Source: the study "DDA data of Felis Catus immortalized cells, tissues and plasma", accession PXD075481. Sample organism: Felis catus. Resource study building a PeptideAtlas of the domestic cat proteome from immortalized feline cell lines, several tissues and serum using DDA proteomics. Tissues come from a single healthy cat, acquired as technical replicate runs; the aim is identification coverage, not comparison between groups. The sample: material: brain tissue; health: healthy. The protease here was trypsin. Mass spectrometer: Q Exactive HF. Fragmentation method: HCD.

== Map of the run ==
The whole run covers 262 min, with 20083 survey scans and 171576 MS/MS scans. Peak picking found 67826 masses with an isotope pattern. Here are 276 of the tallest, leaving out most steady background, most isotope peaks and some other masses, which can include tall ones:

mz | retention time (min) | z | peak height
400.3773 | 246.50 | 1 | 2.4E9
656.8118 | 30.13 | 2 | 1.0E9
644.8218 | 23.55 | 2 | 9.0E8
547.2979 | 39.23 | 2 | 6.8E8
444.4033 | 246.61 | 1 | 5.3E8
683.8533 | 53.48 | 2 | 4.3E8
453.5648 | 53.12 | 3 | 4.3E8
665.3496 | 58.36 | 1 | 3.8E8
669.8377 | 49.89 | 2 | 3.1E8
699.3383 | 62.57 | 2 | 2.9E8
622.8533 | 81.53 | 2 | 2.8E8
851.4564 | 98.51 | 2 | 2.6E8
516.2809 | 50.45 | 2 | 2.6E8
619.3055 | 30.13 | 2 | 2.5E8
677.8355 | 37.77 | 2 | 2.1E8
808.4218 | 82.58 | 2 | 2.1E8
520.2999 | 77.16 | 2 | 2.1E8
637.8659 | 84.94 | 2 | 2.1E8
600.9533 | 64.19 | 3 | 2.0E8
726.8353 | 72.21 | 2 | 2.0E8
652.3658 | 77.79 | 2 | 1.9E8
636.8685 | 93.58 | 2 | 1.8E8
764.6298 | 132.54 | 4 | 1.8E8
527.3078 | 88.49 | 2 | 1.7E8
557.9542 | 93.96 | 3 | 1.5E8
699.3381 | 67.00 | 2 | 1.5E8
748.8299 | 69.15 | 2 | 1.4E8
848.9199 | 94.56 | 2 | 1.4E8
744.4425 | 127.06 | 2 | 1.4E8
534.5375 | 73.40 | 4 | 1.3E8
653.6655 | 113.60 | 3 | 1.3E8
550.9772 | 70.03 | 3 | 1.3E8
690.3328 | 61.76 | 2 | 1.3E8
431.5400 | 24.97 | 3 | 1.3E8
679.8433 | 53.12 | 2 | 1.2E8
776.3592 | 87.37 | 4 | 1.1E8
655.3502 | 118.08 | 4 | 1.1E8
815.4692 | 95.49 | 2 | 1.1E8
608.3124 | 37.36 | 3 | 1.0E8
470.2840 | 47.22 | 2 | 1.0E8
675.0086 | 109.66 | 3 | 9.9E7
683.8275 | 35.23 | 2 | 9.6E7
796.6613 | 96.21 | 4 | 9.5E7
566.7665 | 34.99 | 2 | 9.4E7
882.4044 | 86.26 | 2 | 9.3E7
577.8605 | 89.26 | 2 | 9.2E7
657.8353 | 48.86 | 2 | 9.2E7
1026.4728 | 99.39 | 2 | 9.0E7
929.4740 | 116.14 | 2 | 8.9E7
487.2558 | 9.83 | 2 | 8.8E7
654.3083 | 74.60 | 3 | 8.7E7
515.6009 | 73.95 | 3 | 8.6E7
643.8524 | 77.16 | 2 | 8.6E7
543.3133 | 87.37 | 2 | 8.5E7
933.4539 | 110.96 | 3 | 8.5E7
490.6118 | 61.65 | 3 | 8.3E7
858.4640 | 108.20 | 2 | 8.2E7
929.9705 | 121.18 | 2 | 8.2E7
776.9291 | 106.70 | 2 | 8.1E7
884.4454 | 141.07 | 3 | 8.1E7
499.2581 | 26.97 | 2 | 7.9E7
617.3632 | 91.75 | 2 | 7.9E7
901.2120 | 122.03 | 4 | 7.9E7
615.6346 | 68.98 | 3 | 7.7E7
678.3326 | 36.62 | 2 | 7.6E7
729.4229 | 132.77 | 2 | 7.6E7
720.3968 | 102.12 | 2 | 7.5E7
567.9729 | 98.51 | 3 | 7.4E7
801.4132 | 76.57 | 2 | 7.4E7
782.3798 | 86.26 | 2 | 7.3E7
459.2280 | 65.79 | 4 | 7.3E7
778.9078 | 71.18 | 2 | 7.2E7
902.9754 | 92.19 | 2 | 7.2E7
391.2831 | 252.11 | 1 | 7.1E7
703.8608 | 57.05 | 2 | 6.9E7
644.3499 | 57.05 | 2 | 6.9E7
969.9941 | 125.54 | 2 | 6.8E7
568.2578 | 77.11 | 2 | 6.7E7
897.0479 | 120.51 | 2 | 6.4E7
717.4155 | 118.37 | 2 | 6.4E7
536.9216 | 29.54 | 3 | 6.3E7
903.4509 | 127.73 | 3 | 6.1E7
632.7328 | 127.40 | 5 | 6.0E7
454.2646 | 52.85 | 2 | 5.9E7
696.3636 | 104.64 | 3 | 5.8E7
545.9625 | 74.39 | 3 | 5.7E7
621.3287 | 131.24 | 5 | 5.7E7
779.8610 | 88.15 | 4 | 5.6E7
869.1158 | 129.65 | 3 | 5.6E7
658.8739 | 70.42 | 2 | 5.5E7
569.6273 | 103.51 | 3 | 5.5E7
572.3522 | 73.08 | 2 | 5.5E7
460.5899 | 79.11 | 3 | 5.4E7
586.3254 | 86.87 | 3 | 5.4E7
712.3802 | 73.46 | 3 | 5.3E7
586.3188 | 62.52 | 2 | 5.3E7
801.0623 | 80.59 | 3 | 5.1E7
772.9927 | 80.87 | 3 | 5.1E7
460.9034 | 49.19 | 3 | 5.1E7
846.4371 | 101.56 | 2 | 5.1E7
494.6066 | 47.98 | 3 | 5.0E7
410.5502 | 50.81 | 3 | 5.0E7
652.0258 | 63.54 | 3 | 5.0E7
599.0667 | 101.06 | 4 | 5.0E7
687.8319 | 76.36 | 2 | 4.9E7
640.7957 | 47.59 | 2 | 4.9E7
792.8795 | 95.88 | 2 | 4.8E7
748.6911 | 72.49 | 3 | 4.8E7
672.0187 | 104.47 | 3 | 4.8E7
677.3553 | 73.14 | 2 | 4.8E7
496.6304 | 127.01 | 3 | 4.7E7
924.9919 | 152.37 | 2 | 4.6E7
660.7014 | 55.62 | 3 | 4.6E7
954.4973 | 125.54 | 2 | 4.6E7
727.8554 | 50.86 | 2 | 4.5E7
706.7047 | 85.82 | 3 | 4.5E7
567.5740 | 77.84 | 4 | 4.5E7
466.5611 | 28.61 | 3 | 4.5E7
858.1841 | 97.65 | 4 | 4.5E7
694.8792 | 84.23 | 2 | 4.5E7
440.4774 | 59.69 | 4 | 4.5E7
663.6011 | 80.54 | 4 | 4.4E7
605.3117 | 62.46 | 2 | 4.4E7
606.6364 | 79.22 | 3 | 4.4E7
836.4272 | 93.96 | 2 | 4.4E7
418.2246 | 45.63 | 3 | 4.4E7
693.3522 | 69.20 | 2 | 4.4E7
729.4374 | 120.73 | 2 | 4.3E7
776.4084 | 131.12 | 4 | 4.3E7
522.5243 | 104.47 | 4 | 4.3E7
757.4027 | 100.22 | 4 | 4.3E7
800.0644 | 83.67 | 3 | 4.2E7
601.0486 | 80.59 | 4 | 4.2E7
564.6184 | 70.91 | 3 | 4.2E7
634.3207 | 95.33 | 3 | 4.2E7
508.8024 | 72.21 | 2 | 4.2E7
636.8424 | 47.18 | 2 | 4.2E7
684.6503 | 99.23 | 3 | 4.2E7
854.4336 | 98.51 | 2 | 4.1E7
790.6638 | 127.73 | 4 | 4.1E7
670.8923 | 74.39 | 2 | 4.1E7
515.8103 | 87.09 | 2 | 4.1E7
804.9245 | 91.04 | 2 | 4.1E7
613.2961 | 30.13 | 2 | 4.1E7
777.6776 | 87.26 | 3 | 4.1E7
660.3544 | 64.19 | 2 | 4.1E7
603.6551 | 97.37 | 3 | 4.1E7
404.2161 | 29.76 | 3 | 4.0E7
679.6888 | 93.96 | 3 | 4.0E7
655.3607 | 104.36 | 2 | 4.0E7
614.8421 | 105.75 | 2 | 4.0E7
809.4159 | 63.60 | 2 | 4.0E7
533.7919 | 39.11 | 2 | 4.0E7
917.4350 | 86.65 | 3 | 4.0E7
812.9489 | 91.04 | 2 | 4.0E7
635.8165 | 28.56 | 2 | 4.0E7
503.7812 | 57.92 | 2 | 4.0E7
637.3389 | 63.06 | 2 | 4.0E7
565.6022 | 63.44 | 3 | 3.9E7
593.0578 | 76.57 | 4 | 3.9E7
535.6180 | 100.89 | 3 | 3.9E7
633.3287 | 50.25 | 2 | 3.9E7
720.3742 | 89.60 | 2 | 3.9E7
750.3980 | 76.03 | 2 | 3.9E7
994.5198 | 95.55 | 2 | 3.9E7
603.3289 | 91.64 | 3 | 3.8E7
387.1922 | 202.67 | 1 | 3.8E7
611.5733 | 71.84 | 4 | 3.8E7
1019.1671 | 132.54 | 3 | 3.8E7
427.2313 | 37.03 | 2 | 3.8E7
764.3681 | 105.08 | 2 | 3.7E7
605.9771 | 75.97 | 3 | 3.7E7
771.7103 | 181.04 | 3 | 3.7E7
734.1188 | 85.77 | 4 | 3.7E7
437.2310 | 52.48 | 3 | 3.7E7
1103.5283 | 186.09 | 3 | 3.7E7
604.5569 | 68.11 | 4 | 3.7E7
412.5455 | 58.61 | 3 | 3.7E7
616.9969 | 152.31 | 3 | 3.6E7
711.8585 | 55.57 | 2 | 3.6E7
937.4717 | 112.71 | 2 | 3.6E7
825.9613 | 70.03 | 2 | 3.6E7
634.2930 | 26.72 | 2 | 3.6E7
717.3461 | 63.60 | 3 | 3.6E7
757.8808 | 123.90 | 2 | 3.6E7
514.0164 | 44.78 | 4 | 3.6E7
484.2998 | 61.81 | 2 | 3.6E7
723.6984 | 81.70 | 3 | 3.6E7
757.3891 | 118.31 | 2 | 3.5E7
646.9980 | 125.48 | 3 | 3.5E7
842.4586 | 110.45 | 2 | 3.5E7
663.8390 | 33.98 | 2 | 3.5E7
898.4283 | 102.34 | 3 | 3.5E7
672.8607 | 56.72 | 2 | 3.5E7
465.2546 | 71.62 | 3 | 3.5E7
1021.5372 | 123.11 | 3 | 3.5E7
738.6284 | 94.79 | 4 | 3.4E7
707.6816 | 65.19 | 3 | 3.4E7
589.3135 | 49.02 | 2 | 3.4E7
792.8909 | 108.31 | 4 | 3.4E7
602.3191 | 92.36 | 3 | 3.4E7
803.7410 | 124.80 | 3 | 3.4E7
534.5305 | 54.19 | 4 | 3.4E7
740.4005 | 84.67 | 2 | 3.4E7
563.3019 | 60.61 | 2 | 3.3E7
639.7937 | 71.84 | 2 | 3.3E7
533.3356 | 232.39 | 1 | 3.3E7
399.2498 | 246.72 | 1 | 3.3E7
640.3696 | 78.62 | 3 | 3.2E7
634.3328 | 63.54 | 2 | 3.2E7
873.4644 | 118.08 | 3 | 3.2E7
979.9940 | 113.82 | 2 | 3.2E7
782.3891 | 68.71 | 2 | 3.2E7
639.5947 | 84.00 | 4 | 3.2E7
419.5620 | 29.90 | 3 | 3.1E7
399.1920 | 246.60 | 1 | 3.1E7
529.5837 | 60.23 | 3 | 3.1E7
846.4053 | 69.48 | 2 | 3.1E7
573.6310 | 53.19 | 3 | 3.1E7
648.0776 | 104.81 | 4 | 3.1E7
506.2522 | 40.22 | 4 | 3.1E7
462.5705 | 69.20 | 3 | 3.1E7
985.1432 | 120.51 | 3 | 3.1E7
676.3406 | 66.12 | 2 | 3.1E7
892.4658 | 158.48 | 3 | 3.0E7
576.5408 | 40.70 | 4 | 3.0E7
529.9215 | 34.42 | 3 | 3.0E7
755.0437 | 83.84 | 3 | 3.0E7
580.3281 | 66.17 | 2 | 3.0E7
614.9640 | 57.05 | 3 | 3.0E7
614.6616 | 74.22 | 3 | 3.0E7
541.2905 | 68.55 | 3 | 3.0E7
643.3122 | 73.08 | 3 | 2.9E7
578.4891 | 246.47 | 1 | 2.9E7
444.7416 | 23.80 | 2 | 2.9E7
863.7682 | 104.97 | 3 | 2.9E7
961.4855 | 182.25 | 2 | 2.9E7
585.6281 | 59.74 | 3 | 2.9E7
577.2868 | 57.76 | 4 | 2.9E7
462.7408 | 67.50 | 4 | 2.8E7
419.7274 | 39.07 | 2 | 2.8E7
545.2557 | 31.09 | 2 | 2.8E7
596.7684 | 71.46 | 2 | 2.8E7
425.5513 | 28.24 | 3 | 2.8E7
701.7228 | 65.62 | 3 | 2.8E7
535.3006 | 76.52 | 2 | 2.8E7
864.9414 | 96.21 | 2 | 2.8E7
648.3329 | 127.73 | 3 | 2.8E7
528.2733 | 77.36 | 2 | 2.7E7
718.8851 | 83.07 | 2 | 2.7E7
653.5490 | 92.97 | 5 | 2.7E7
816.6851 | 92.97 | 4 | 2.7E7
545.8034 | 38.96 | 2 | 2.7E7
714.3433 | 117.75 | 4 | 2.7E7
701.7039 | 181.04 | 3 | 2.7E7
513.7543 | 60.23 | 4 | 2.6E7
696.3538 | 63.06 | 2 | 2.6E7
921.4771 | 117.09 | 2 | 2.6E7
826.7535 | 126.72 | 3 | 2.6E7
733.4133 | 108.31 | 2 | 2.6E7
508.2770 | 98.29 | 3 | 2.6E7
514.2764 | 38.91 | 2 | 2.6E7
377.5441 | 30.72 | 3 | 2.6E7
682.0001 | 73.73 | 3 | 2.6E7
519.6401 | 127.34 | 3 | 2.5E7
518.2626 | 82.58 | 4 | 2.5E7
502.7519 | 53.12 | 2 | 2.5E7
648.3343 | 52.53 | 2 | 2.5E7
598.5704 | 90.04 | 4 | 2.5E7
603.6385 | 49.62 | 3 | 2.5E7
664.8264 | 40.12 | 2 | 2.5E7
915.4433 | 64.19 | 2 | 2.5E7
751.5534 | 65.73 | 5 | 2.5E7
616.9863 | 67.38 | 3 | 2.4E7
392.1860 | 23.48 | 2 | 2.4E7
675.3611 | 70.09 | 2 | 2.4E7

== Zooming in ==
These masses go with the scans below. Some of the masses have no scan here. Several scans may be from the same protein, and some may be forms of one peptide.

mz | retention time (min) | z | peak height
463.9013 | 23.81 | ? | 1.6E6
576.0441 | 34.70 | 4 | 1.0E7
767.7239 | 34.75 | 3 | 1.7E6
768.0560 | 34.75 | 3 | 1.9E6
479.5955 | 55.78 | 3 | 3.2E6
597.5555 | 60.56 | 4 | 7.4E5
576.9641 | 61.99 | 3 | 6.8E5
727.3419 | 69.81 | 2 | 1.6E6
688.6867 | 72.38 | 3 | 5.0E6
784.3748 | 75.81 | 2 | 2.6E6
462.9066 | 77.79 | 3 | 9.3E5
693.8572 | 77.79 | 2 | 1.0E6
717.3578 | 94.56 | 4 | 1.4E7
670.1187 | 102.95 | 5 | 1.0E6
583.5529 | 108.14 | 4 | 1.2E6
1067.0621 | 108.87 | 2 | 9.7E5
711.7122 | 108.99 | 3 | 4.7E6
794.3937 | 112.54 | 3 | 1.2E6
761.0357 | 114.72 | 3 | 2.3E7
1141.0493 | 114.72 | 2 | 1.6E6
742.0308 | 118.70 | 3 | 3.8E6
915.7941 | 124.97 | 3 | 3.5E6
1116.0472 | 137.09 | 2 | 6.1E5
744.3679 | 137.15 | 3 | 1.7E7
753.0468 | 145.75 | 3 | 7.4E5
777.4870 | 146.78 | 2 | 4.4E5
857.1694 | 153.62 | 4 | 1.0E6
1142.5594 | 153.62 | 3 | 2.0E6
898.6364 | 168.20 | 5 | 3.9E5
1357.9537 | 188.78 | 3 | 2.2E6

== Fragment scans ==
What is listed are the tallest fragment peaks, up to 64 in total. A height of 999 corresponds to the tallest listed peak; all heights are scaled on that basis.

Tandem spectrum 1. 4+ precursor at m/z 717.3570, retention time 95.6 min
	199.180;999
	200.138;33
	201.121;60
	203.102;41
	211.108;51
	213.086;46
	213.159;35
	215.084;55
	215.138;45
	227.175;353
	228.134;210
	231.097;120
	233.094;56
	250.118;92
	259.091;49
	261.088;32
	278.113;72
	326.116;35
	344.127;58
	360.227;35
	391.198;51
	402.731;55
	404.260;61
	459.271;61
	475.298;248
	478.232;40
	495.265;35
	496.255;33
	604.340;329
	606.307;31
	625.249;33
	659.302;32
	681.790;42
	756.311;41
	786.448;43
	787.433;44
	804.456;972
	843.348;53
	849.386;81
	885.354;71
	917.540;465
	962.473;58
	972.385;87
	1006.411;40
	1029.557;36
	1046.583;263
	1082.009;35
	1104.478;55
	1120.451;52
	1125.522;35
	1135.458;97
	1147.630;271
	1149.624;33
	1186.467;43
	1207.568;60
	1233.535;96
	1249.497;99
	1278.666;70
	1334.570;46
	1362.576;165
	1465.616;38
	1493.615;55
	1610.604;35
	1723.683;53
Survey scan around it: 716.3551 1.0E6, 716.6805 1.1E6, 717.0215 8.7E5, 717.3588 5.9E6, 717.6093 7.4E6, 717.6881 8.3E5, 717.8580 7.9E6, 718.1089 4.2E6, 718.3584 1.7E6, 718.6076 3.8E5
Marked peaks: y3 404.260, y4 475.298, y5 604.340, y7 804.456, y7²⁺ 402.731, y8 917.540, y8²⁺ 459.271, y9 1046.583, y10 1147.630, y11 1278.666, y18²⁺ 1082.009, y19²⁺ 1125.522, b2 227.175, y7-H2O 786.448, y7-NH3 787.433, y9-NH3 1029.557, a2 199.180, internal LN-CO 200.138, internal IS 201.121, internal TE-CO 203.102, internal TE-H2O 213.086, internal MT-H2O 215.084, internal LN 228.134, internal TE 231.097, internal MT 233.094, internal NY-CO 250.118, internal EE 259.091, internal EM 261.088, internal NY 278.113, internal LNY 391.198, internal LNYS 478.232, internal PRDEEE 756.311
Peptide call: LILNYSPRDEEEEMTEISLEATKR 90%
Source protein: Tenascin R (TNR, A0ABI7WG18)

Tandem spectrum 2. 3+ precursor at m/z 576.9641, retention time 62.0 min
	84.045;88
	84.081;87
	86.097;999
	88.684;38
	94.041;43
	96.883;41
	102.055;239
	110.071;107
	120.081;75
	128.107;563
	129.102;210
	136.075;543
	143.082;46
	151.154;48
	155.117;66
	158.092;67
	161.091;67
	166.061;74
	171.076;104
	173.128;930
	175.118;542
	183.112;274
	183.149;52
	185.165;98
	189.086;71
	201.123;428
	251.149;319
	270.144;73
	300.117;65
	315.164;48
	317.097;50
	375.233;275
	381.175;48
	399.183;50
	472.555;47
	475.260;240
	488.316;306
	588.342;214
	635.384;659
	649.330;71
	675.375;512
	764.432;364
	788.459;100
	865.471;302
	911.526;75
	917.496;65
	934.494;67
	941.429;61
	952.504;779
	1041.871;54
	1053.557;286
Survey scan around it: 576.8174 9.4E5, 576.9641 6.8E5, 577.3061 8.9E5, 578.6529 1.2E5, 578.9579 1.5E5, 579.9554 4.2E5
Marked peaks: y1 175.118, y4 475.260, y5 588.342, y6 675.375, y7 788.459, y8 917.496, b2 251.149, b6 649.330, b8 941.429, y1-NH3 158.092, internal PAT 270.144, internal SLN 315.164, internal PATE 399.183, E-H2O immonium 84.045, L/I immonium 86.097, E immonium 102.055, H immonium 110.071, Y immonium 136.075
Peptide call: LHPATEYEISLNSVR 99%
Source protein: Tenascin R (TNR, A0ABI7WG18)
Probably co-isolated: VTSTEFISLR, charge 2, m/z 576.81; its peaks: b2 201.123, y3 375.233, y4 488.316, y5 635.384, y7 865.471, y8 952.504, y9 1053.557

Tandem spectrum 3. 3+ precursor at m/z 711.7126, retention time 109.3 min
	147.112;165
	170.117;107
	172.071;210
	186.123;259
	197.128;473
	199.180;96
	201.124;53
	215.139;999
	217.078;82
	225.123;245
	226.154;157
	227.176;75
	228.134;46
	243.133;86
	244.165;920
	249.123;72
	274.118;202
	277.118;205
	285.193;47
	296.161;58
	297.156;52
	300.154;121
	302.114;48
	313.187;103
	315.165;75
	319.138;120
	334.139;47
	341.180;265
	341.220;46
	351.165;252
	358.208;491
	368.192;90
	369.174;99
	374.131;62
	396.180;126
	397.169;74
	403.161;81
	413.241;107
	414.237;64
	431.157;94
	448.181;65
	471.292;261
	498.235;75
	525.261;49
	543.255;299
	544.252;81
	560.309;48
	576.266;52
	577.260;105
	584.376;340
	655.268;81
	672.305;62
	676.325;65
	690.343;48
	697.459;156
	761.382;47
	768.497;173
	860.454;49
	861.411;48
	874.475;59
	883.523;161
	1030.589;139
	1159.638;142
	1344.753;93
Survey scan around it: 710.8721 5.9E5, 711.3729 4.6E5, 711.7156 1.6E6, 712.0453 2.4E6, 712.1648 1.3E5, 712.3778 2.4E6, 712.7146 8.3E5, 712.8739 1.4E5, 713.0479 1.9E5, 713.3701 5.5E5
Marked peaks: y1 147.112, y2 244.165, y3 358.208, y4 471.292, y5 584.376, y6 697.459, y7 768.497, y8 883.523, y9 1030.589, y10 1159.638, y12 1344.753, b2 243.133, b3 300.154, y2-H2O 226.154, y3-NH3 341.180, b2-H2O 225.123, b4-NH3 397.169, b5-H2O 543.255, a2 215.139, internal GN 172.071, internal GK 186.123, internal LL-CO 199.180, internal LL 227.176, internal IN 228.134, internal FE-CO 249.123, internal FE 277.118, internal VGK 285.193, internal GKE-H2O 297.156, internal GKE 315.165, internal GNF 319.138, internal FDA 334.139, internal LIN 341.220, internal DALL 413.241, internal EVGK 414.237, internal GNFE 448.181
Peptide call: EIGNFEVGKEFDALLINPK 99%
Source protein: Guanine deaminase (GDA, A0ABI7ZYE6)

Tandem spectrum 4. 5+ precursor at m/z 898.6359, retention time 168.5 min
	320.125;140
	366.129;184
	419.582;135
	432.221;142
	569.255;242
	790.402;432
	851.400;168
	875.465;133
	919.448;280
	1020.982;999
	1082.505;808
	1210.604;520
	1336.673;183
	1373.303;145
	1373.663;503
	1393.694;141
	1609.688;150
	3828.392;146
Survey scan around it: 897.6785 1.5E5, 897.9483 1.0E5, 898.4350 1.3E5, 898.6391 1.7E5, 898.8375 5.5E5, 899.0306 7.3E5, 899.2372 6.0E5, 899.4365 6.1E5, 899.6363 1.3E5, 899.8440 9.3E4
Marked peaks: y4 432.221, y8 790.402, y9 919.448, y10 1082.505, y11 1210.604, y12 1373.663, y15²⁺ 851.400, y18²⁺ 1020.982, b3 320.125, internal SYD 366.129, internal PIEND 569.255
Peptide call: GFDPSSPVLHELTFQAMSYDLLPIENDVYKYETSGIGEAR 60%
Source protein: Syntaxin binding protein 1 (STXBP1, A0ABI8ALJ9), if the peptide is right

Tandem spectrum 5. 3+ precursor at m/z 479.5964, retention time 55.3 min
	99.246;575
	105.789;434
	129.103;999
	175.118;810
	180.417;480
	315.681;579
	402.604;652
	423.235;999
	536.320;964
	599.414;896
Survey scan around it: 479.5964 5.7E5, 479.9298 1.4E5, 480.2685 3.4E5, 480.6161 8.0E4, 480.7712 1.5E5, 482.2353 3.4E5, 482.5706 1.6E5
Marked peaks: y1 175.118, b2²⁺ 129.103, b5²⁺ 315.681
Peptide call: KKMLELFEQNR isolated at M+1 60%
Source protein: Deoxynucleoside kinase domain-containing protein (TK2, A0ABI7W428), if the peptide is right

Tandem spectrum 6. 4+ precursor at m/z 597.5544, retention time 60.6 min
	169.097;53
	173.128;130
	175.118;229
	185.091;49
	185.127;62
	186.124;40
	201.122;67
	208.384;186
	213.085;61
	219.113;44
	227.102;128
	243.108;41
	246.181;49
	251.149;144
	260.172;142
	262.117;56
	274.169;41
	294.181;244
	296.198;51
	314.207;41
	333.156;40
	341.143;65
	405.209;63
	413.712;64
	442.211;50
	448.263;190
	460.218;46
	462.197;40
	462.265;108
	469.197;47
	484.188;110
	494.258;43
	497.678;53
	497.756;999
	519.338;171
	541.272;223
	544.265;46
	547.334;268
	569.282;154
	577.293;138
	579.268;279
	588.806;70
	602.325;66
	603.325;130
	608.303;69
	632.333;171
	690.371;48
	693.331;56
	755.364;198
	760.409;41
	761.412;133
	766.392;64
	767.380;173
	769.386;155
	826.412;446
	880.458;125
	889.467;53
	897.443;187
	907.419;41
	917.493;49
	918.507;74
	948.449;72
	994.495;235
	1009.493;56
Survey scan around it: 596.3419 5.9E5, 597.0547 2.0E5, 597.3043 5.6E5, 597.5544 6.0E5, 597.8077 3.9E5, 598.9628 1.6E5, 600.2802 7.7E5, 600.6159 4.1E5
Marked peaks: y1 175.118, y4 462.265, y5 577.293, y6 690.371, y7 761.412, y9 889.467, y13²⁺ 602.325, b7 693.331, b11²⁺ 544.265, b17-H2O²⁺ 769.386, b20-NH3²⁺ 897.443
Peptide call: HGSARPSPAPEPSGGLGAALDSSLR 90%
Source protein: Tetratricopeptide repeat domain 9B (TTC9B, A0ABI8AHM9)

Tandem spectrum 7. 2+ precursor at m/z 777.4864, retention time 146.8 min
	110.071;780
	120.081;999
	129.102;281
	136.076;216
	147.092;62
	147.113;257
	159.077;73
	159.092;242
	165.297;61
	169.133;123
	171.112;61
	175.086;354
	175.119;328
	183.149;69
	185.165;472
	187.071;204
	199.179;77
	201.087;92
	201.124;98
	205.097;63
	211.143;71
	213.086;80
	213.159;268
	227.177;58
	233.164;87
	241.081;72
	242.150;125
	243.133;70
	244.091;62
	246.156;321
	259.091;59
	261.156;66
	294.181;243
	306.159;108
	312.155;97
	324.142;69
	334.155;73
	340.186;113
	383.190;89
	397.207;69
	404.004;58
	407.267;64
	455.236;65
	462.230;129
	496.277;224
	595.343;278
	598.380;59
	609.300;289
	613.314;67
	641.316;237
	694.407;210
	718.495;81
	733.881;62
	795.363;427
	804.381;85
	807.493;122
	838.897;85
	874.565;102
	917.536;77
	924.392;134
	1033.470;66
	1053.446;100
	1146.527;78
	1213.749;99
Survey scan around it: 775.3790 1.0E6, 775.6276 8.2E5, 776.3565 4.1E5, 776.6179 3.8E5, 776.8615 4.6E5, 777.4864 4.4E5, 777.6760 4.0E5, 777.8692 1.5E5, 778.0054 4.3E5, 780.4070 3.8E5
Marked peaks: y1 147.113, y2 294.181, y3 407.267, y6 718.495, y8 874.565, y11 1213.749, b2 213.159, y1-H2O 129.102, y11-H2O²⁺ 598.380, b9-H2O 917.536, a2 185.165, internal PLE 340.186, internal PLEG 397.207, internal PLEGV 496.277, internal PLEGVV 595.343, F immonium 120.081
Peptide call: VLQPLEGVVVIIFK 99%
Source protein: CD166 antigen (ALCAM, A0ABI7X3W5)

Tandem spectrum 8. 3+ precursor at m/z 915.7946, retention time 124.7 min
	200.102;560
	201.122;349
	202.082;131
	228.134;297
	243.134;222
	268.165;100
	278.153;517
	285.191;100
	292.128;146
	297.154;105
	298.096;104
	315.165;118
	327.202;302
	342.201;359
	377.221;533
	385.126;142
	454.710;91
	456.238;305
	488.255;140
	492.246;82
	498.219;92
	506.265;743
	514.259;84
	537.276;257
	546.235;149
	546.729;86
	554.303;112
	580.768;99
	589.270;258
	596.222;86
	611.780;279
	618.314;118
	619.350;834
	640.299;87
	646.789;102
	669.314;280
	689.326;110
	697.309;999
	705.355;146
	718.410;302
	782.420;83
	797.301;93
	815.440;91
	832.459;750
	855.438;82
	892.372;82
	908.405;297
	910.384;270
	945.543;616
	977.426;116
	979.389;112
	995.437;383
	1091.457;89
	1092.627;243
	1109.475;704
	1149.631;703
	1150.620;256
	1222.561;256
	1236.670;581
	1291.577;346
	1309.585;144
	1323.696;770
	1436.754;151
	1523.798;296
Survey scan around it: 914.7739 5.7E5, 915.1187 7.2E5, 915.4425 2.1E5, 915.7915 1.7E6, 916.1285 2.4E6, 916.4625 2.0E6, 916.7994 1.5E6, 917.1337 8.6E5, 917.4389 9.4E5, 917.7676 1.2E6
Marked peaks: y2 278.153, y3 377.221, y4 506.265, y5 619.350, y6 718.410, y7 832.459, y8 945.543, y9 1092.627, y10 1149.631, y11 1236.670, y12 1323.696, y14 1523.798, b3 200.102, b6 537.276, b7 697.309, b9 908.405, b9²⁺ 454.710, b10 995.437, b10²⁺ 498.219, b11 1109.475, b12 1222.561, b12²⁺ 611.780, b13 1309.585, y4-H2O 488.255, y7-NH3 815.440, b10-H2O 977.426, b11-H2O 1091.457, b11-H2O²⁺ 546.235, b11-NH3²⁺ 546.729, b13-H2O 1291.577, b13-NH3²⁺ 646.789, a7 669.314, internal LS 201.122, internal NS 202.082, internal NL 228.134, internal LE 243.134, internal SGF 292.128, internal SNL-H2O 297.154, internal HC(+57.02) 298.096, internal SNL 315.165, internal LNV 327.202, internal VLE 342.201, internal SHC(+57.02) 385.126
Peptide call: GAALSHC(+57.02)PNSNLSLSSGFLNVLEVMK 99%
Source protein: Guanine deaminase (GDA, A0ABI7ZYE6)

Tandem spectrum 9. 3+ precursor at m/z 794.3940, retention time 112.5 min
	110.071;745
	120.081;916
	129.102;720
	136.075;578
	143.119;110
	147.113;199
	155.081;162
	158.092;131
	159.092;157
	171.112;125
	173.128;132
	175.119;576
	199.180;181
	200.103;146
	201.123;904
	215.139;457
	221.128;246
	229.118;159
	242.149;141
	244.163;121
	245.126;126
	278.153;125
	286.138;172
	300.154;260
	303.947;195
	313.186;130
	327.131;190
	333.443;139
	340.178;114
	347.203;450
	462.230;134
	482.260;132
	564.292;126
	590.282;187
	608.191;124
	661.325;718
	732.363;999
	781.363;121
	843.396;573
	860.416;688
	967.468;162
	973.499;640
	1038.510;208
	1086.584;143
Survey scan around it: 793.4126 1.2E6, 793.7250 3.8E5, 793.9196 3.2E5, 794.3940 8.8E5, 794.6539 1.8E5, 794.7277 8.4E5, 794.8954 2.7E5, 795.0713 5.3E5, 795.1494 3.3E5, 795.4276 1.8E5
Marked peaks: y1 175.119, y3 347.203, y4 462.230, y5 590.282, y6 661.325, y7 732.363, y8 860.416, y9 973.499, y10 1086.584, b3 300.154, y1-NH3 158.092, y8-NH3 843.396, b5-H2O 482.260, a2 215.139, internal GL-CO 143.119, internal GL 171.112, internal LS-CO 173.128, internal QA 200.103, internal LS 201.123, internal LQ 242.149, internal LQA 313.186, Y immonium 136.075
Peptide call: LEGLSESTDYTVLLQAAQDTAR 90%
Source protein: Tenascin R (TNR, A0ABI7WG18)

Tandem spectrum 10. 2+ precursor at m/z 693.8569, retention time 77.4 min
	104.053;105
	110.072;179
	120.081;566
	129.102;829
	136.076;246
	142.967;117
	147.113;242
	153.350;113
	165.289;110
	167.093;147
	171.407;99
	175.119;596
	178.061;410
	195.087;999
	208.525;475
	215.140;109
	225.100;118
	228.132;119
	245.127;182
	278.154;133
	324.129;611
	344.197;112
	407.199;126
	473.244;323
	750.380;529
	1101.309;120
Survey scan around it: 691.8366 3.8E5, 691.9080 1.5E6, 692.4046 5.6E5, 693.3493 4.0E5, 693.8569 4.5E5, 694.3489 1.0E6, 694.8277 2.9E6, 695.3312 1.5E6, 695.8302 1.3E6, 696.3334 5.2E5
Marked peaks: y1 147.113, y2 278.154, y3 407.199, y6 750.380, b2 195.087, b3 324.129, y1-H2O 129.102, a2 167.093, internal PF 245.127, internal PFV 344.197, M immonium 104.053, H immonium 110.072, F immonium 120.081
Peptide call: GHELSIPFVEMK 99%
Source protein: Tenascin R (TNR, A0ABI7WG18)

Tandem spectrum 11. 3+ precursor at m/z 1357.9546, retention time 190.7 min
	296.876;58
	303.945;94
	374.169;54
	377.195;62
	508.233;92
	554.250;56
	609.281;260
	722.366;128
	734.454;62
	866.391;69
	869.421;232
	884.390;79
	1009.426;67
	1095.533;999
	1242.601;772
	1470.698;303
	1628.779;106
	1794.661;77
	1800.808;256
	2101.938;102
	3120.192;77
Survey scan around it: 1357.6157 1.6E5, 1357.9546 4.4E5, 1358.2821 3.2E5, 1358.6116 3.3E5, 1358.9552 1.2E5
Marked peaks: none made
Peptide call: not identified

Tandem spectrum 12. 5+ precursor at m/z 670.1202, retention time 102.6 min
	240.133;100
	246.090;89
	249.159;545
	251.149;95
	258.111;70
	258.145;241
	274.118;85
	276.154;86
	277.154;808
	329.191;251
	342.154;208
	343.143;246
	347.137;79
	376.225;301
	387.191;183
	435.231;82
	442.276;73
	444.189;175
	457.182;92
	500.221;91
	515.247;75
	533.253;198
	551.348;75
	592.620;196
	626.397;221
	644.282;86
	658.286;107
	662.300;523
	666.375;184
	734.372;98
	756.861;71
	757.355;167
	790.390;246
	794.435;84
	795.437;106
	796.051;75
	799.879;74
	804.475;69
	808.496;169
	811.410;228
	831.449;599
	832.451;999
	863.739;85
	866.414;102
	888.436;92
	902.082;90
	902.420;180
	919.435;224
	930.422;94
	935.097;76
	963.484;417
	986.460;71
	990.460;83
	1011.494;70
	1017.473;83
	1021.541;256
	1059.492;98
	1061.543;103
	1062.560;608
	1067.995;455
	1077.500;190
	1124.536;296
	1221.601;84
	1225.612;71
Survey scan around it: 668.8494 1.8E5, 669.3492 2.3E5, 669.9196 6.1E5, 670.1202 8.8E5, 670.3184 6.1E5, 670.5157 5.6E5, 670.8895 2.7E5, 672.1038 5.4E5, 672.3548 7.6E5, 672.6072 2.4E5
Marked peaks: y2 276.154, y4 533.253, y5 662.300, y6 790.390, y7 919.435, y8 990.460, y9 1077.500, y14²⁺ 888.436, y14³⁺ 592.620, y16²⁺ 1017.473, y17²⁺ 1067.995, y18²⁺ 1124.536, y21³⁺ 863.739, y22³⁺ 902.082, y23³⁺ 935.097, b7 757.355, y2-H2O 258.145, y3-NH3 387.191, y4-H2O 515.247, y5-H2O 644.282, y7-NH3 902.420, y9-H2O 1059.492, internal FGH 342.154, internal PMN 343.143, internal MNT 347.137, internal PMNT 444.189, internal DFGH 457.182, internal PMNTVD 658.286
Peptide call: VPMNTVDFGHITEEWRDLQSAEKEEQEK isolated at M+1 95%
Source protein: Synaptotagmin (SYT1, A0ABI7X330)

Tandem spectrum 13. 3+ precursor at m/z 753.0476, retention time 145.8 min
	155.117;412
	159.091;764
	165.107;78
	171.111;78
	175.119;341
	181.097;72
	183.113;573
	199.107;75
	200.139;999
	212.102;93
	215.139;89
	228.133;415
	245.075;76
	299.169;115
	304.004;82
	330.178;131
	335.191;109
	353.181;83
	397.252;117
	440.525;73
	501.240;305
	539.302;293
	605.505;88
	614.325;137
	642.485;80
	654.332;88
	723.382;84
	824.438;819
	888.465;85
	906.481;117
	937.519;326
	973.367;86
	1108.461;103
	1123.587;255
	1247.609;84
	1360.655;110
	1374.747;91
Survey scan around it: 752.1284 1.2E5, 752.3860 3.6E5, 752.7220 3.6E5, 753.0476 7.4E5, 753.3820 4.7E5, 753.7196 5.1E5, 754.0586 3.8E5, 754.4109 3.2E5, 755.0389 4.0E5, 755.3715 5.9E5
Marked peaks: y1 175.119, y4 539.302, y5 654.332, y7 824.438, y8 937.519, y9 1123.587, b2 183.113, b3 330.178, b5 501.240, b6 614.325, a2 155.117, internal LG 171.111, internal NL-CO 200.139, internal NL 228.133, internal ED 245.075, W immonium 159.091
Peptide call: (+26.02)-VGFGNLEDEFWLGLDNIHR 90%
Source protein: Tenascin R (TNR, A0ABI7WG18)

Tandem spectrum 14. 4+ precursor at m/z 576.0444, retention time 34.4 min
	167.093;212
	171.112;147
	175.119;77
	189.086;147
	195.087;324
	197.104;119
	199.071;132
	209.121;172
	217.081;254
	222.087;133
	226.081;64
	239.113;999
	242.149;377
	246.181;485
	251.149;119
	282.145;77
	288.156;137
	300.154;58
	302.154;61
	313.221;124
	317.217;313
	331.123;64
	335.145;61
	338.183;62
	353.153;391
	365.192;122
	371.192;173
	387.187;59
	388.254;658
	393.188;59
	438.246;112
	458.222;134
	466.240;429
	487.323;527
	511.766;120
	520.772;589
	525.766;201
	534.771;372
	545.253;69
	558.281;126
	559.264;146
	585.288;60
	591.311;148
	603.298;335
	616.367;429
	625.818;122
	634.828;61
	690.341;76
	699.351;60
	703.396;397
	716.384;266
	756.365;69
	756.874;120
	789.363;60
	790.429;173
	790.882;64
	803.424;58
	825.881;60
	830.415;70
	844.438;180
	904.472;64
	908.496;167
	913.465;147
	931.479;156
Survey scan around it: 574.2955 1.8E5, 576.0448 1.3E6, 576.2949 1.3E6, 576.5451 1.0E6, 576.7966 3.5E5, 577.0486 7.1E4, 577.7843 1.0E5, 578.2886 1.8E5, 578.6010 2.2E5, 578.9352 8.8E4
Marked peaks: y2 246.181, y3 317.217, y4 388.254, y5 487.323, y6 616.367, y7 703.396, y8 790.429, y9 904.472, b2 239.113, b3 353.153, b4 466.240, b5 603.298, b5²⁺ 302.154, b6 716.384, b7 844.438, b8 931.479, b9²⁺ 534.771, b10²⁺ 591.311, b11²⁺ 634.828, b12²⁺ 699.351, b13²⁺ 756.365, b3-H2O 335.145, b5-H2O 585.288, b8-H2O 913.465, b9-H2O²⁺ 525.766, b11-H2O²⁺ 625.818, b12-H2O²⁺ 690.341, b14-H2O²⁺ 790.882, a4 438.246, internal VA 171.112, internal SE-CO 189.086, internal SE-H2O 199.071, internal SE 217.081, internal IQ 242.149, internal LH 251.149, internal EVA-H2O 282.145, internal EVA 300.154, internal SEN 331.123, internal SHI 338.183, internal HNL 365.192, internal EVAA 371.192, internal SEVA 387.187
Peptide call: THNLHIQSHISENSSEVAAVK 99%
Source protein: Guanine deaminase (GDA, A0ABI7ZYE6)

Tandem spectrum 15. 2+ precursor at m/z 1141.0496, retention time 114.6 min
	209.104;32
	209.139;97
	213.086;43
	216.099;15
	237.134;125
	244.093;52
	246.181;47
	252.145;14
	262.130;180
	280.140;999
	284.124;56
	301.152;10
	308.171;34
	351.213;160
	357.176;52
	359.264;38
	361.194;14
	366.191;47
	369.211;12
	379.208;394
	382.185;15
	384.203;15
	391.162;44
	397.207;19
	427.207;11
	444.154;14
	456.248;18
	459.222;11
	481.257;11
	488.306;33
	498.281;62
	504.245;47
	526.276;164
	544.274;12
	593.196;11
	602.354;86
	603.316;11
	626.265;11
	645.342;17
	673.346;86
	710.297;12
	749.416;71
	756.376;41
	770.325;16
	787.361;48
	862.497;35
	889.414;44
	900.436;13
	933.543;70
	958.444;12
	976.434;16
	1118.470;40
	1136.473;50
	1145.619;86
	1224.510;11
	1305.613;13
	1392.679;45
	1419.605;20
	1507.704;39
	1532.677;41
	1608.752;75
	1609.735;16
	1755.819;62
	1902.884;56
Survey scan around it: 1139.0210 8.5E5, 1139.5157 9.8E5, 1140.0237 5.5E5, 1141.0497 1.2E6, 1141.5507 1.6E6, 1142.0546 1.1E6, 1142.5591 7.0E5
Marked peaks: y2 246.181, y3 359.264, y4 488.306, y5 602.354, y6 749.416, y7 862.497, y8 933.543, y10 1145.619, y12 1392.679, y13 1507.704, y14 1608.752, y15 1755.819, y16 1902.884, b3 280.140, b4 379.208, b5 526.276, b6 673.346, b8 889.414, b10 1136.473, b13 1419.605, b13²⁺ 710.297, b14 1532.677, b3-H2O 262.130, b4-H2O 361.194, b7-H2O 756.376, b9-H2O 958.444, b10-H2O 1118.470, a3 252.145, a4 351.213, a5 498.281, internal AH 209.104, internal HV-CO 209.139, internal PD 213.086, internal NE-CO 216.099, internal HV 237.134, internal NE 244.093, internal PDA 284.124, internal AHV 308.171, internal NEL 357.176, internal HVF 384.203, internal FNE 391.162, internal PDAL 397.207, internal C(+57.02)PDA 444.154, internal LFNE 504.245, internal PDALF 544.274
Peptide call: AAHVFFTDSC(+57.02)PDALFNELVK 99%
Source protein: Syntaxin binding protein 1 (STXBP1, A0ABI8ALJ9)

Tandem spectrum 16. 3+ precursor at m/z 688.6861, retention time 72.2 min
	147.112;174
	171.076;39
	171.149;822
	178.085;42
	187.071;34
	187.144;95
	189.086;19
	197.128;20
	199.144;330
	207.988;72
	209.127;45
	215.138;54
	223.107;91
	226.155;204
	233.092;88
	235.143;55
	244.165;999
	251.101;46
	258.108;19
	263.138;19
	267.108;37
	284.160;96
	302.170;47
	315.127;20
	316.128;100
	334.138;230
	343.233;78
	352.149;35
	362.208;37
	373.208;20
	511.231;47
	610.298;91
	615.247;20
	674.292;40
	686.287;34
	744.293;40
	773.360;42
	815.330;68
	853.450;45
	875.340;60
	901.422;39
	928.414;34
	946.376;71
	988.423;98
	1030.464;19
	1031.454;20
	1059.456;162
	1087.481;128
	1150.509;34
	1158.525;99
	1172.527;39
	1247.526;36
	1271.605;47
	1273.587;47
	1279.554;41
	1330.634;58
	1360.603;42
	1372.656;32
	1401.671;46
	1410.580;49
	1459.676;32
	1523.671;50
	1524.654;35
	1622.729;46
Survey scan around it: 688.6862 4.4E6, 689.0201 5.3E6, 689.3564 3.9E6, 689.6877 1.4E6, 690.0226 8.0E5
Marked peaks: y1 147.112, y2 244.165, y3 343.233, y7 853.450, y11 1330.634, y12 1401.671, b2 199.144, b3 362.208, y2-H2O 226.155, b13-H2O 1459.676, a2 171.149, internal ST-H2O 171.076, internal GE 187.071, internal TL-CO 187.144, internal ST 189.086, internal VP 197.128, internal TL 215.138, internal YS-CO 223.107, internal YS-H2O 233.092, internal VY-CO 235.143, internal YS 251.101, internal EQ 258.108, internal VY 263.138, internal HE 267.108, internal STL-H2O 284.160, internal STL 302.170, internal GEQ 315.127, internal YST-H2O 334.138, internal YST 352.149, internal STLA 373.208, internal HEML 511.231
Peptide call: VVYSTLAGEQYHEMLVPK 90%
Source protein: Tenascin R (TNR, A0ABI7WG18)

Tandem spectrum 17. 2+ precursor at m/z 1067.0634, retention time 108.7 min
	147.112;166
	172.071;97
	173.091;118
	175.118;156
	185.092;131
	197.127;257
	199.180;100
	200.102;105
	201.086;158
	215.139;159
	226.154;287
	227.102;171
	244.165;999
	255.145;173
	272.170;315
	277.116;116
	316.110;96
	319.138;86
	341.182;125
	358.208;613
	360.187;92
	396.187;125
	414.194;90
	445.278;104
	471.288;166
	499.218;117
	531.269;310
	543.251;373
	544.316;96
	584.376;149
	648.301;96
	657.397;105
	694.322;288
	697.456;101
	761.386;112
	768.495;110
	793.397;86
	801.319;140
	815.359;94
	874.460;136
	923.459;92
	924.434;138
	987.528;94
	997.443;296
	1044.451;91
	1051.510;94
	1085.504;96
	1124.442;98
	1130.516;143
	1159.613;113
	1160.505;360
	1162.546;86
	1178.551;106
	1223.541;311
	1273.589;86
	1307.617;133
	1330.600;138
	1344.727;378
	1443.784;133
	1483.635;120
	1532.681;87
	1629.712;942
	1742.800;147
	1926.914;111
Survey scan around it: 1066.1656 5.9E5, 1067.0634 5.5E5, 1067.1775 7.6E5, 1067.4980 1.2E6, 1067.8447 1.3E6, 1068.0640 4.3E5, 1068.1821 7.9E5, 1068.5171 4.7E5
The same neutral mass as scan 3, at another charge. Shared peaks include that scan's y2, y3, y4, y5, y6, y7, y10 and y12.
Marked peaks: y1 147.112, y2 244.165, y3 358.208, y4 471.288, y5 584.376, y6 697.456, y7 768.495, y10 1159.613, y12 1344.727, y13 1443.784, b4 414.194, y2-H2O 226.154, y3-NH3 341.182, b4-H2O 396.187, b5-H2O 543.251, b10-H2O 1085.504, a2 215.139, internal GNF 319.138
Peptide call: EIGNFEVGKEFDALLINPK 99%
Source protein: Guanine deaminase (GDA, A0ABI7ZYE6)

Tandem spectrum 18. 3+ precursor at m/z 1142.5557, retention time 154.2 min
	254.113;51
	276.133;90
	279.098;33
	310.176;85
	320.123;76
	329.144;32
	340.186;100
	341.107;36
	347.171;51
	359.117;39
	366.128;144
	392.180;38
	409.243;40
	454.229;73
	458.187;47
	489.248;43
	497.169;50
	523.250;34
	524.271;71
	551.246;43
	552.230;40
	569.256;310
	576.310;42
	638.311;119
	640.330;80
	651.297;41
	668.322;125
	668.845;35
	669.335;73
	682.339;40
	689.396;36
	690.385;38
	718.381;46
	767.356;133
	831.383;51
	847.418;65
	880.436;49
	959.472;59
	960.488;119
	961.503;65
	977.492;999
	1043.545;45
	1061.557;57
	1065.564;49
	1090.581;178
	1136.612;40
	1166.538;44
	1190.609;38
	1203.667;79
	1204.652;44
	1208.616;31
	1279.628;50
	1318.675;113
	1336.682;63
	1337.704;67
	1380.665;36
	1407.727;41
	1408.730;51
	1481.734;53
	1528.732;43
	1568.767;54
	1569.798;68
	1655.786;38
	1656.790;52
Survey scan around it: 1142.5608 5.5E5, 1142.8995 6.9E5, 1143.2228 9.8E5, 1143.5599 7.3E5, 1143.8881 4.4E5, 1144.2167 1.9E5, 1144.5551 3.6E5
Marked peaks: y2 310.176, y3 409.243, y4 524.271, y5 638.311, y6 767.356, y7 880.436, y8 977.492, y8²⁺ 489.248, y9 1090.581, y10 1203.667, y11 1318.675, y12 1481.734, y13 1568.767, b3 320.123, b11 1166.538, b12 1279.628, b13 1380.665, b15 1655.786, y8-H2O 959.472, internal FQ 276.133, internal YD 279.098, internal NDV 329.144, internal PIE 340.186, internal END-H2O 341.107, internal FQA 347.171, internal END 359.117, internal SYD 366.128, internal YDL 392.180, internal PIEN 454.229, internal ENDV 458.187, internal MSYD 497.169, internal PIEND 569.256, internal PVLHE 576.310, internal PIENDV 668.322, internal PVLHEL 689.396, b15 M+1 1656.790
Peptide call: GFDPSSPVLHELTFQAMSYDLLPIENDVYK 99%
Source protein: Syntaxin binding protein 1 (STXBP1, A0ABI8ALJ9)

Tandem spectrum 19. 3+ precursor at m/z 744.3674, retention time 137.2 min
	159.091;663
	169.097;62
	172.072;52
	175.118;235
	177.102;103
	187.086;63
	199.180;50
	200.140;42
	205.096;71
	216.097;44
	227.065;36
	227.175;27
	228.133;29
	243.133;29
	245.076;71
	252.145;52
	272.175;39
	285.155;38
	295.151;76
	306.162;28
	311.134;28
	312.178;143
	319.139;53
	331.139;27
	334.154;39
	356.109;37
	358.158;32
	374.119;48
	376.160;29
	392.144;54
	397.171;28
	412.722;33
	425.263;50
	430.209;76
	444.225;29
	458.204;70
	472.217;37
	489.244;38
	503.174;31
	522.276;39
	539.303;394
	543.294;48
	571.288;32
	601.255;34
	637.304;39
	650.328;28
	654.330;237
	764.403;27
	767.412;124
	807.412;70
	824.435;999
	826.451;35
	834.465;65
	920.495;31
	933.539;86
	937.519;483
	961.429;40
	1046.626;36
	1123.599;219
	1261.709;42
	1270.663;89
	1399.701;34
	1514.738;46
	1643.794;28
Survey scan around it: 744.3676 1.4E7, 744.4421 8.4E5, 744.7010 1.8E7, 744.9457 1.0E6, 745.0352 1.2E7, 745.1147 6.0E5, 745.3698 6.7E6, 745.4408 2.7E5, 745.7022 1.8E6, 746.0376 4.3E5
Against scan 13, the neutral mass is about 26.04 Da lighter. Shared peaks include that scan's y1, y4, y5, y7, y8 and y9.
Marked peaks: y1 175.118, y2 312.178, y3 425.263, y4 539.303, y5 654.330, y6 767.412, y7 824.435, y7²⁺ 412.722, y8 937.519, y9 1123.599, y10 1270.663, y11 1399.701, y12 1514.738, y13 1643.794, b9 961.429, y2-NH3 295.151, y4-NH3 522.276, y5-NH3 637.304, y7-NH3 807.412, y8-NH3 920.495, b5-NH3 458.204, b6-NH3 571.288, internal GN 172.072, internal GF-CO 177.102, internal NL-CO 200.140, internal GF 205.096, internal ED-H2O 227.065, internal NL 228.133, internal LE 243.133, internal ED 245.076, internal GNL 285.155, internal FW-CO 306.162, internal FGN 319.139, internal FW 334.154, internal EDE-H2O 356.109, internal LED 358.158, internal EDE 374.119, internal GFGN 376.160, internal DEF 392.144, W immonium 159.091
Peptide call: VGFGNLEDEFWLGLDNIHR 99%
Source protein: Tenascin R (TNR, A0ABI7WG18)

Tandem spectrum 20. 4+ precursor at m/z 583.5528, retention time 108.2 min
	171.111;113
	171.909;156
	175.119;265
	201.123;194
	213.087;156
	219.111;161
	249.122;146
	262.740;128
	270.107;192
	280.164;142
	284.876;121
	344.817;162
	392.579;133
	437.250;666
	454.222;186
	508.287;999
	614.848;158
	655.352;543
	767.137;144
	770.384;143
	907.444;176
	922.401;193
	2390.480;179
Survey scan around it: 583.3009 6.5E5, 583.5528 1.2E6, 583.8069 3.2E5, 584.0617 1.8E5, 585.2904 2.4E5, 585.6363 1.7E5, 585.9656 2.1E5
Marked peaks: none made
Peptide call: none found

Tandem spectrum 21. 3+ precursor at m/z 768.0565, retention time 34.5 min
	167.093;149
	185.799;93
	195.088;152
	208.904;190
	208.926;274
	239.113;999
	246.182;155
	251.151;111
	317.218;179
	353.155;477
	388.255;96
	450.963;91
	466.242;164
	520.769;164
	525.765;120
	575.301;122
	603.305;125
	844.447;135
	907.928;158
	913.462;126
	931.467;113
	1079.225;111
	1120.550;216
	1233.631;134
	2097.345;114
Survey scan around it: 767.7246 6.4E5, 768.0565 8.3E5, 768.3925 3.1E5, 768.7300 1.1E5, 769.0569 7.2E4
Marked peaks: y2 246.182, y3 317.218, y4 388.255, y11 1120.550, y12 1233.631, b2 239.113, b3 353.155, b4 466.242, b5 603.305, b7 844.447, b8 931.467, b16²⁺ 907.928, b8-H2O 913.462, b9-H2O²⁺ 525.765, a5 575.301, internal LH 251.151
Peptide call: THNLHIQSHISENSSEVAAVK isolated at M+1 99%
Source protein: Guanine deaminase (GDA, A0ABI7ZYE6)

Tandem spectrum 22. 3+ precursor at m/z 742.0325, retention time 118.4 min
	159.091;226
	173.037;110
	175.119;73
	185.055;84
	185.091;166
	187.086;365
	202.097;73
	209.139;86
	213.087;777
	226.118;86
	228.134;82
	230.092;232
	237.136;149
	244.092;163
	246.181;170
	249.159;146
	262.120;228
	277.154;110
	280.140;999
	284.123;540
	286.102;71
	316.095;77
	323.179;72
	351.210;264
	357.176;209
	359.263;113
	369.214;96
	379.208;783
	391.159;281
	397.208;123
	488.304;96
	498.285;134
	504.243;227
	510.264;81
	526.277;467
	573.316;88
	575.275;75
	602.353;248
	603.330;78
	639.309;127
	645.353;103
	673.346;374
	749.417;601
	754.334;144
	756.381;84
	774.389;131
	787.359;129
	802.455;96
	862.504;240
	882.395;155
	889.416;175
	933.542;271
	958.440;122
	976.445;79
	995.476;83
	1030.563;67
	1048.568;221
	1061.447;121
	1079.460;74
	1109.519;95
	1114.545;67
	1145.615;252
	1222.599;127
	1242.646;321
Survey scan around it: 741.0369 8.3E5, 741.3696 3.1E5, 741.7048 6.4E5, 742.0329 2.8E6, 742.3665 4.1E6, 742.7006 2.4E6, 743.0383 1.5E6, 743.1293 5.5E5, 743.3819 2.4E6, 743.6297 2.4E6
Compared with scan 15, this peptide measures about 57.01 Da lighter. Shared peaks include that scan's y2, y3, y4, y5, y6, y7, y8 and y10. Shifted by that mass: scan 15's b10 to 1079.460.
Marked peaks: y2 246.181, y3 359.263, y4 488.304, y5 602.353, y6 749.417, y7 862.504, y8 933.542, y9 1048.568, y10 1145.615, y10²⁺ 573.316, b3 280.140, b4 379.208, b5 526.277, b6 673.346, b7 774.389, b8 889.416, b9 976.445, b10 1079.460, y9-H2O 1030.563, b7-H2O 756.381, b9-H2O 958.440, b10-H2O 1061.447, a5 498.285, a6 645.353, internal PD-CO 185.091, internal HV-CO 209.139, internal PD 213.087, internal HV 237.136, internal NE 244.092, internal FN 262.120, internal PDA 284.123, internal CPD 316.095, internal NEL 357.176, internal FNE 391.159, internal PDAL 397.208, internal LFNE 504.243
Peptide call: AAHVFFTDSCPDALFNELVK 99%
Source protein: Syntaxin binding protein 1 (STXBP1, A0ABI8ALJ9)

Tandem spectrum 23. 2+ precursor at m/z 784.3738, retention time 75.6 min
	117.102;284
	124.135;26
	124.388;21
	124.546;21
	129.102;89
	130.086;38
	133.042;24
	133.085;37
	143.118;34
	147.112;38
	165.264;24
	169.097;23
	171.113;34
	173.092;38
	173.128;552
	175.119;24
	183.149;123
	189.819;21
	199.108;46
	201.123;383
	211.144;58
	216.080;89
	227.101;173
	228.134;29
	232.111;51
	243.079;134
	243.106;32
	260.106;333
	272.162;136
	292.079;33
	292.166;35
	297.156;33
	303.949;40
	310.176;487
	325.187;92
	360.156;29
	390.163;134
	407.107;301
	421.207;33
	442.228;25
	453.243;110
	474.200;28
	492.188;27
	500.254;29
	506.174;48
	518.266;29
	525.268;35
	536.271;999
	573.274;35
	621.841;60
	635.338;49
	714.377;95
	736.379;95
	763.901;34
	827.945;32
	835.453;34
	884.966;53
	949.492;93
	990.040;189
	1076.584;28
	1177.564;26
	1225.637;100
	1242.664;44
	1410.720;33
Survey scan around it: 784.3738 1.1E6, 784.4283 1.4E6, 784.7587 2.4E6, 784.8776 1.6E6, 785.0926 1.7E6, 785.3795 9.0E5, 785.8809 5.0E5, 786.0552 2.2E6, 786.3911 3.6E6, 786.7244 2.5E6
Marked peaks: y1 147.112, y2 310.176, y4 536.271, y5 635.338, y6 736.379, y7 835.453, y8 949.492, b2 260.106, b4 506.174, y1-H2O 129.102, y1-NH3 130.086, y2-H2O 292.166, y3-H2O 421.207, a2 232.111, internal MDL 360.156, internal PEY 390.163, internal C(+57.02)MD 407.107, internal DLNV 442.228, internal MDLN 474.200, C(cam) immonium 133.042
Peptide call: VC(+57.02)MDLNVTVPEYK 99%
Source protein: Guanine deaminase (GDA, A0ABI7ZYE6)

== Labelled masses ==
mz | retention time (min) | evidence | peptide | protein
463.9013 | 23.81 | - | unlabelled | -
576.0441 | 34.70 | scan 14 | THNLHIQSHISENSSEVAAVK | GDA
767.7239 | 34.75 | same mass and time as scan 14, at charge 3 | THNLHIQSHISENSSEVAAVK | GDA
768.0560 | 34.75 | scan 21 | THNLHIQSHISENSSEVAAVK isolated at M+1 | GDA
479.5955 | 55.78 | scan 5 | KKMLELFEQNR isolated at M+1 (uncertain) | TK2, if the peptide is right
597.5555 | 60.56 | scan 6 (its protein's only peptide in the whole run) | HGSARPSPAPEPSGGLGAALDSSLR | TTC9B (rests on one peptide)
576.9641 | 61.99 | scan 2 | LHPATEYEISLNSVR | TNR
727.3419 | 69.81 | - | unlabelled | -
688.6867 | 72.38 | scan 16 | VVYSTLAGEQYHEMLVPK | TNR
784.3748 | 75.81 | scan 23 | VC(+57.02)MDLNVTVPEYK | GDA
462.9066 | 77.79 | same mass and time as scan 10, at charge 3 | GHELSIPFVEMK | TNR
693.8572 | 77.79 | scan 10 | GHELSIPFVEMK | TNR
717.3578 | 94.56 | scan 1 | LILNYSPRDEEEEMTEISLEATKR | TNR
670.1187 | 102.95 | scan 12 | VPMNTVDFGHITEEWRDLQSAEKEEQEK isolated at M+1 | SYT1
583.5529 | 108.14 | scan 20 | unlabelled | -
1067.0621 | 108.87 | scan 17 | EIGNFEVGKEFDALLINPK | GDA
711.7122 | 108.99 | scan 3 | EIGNFEVGKEFDALLINPK | GDA
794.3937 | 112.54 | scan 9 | LEGLSESTDYTVLLQAAQDTAR | TNR
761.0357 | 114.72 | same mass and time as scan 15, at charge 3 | AAHVFFTDSC(+57.02)PDALFNELVK | STXBP1
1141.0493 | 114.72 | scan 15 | AAHVFFTDSC(+57.02)PDALFNELVK | STXBP1
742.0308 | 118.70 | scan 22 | AAHVFFTDSCPDALFNELVK | STXBP1
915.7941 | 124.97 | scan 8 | GAALSHC(+57.02)PNSNLSLSSGFLNVLEVMK | GDA
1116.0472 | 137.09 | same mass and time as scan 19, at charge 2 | VGFGNLEDEFWLGLDNIHR | TNR
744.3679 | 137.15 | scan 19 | VGFGNLEDEFWLGLDNIHR | TNR
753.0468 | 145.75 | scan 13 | (+26.02)-VGFGNLEDEFWLGLDNIHR | TNR
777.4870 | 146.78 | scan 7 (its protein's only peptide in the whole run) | VLQPLEGVVVIIFK | ALCAM (rests on one peptide)
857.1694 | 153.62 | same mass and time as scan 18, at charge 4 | GFDPSSPVLHELTFQAMSYDLLPIENDVYK | STXBP1
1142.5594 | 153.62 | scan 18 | GFDPSSPVLHELTFQAMSYDLLPIENDVYK | STXBP1
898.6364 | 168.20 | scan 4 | GFDPSSPVLHELTFQAMSYDLLPIENDVYKYETSGIGEAR (uncertain) | STXBP1, if the peptide is right
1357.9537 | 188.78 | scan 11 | unlabelled | -

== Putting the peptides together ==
- Scans 1, 2, 9, 10, 13, 16 and 19: 6 peptides of Tenascin R (TNR, A0ABI7WG18). These scans cover residues 626-643, 804-827, 923-937, 1096-1117, 1199-1217 and 1328-1339 of its 1358 residues.
- Scans 3, 8, 14, 17, 21 and 23: 4 peptides of Guanine deaminase (GDA, A0ABI7ZYE6). These scans cover residues 169-181, 232-252, 295-320 and 385-403 of its 454 residues.
- Scans 15, 18 and 22: 2 peptides of Syntaxin binding protein 1 (STXBP1, A0ABI8ALJ9). These scans cover residues 101-120 and 236-265 of its 594 residues. Scan 4 may belong here too.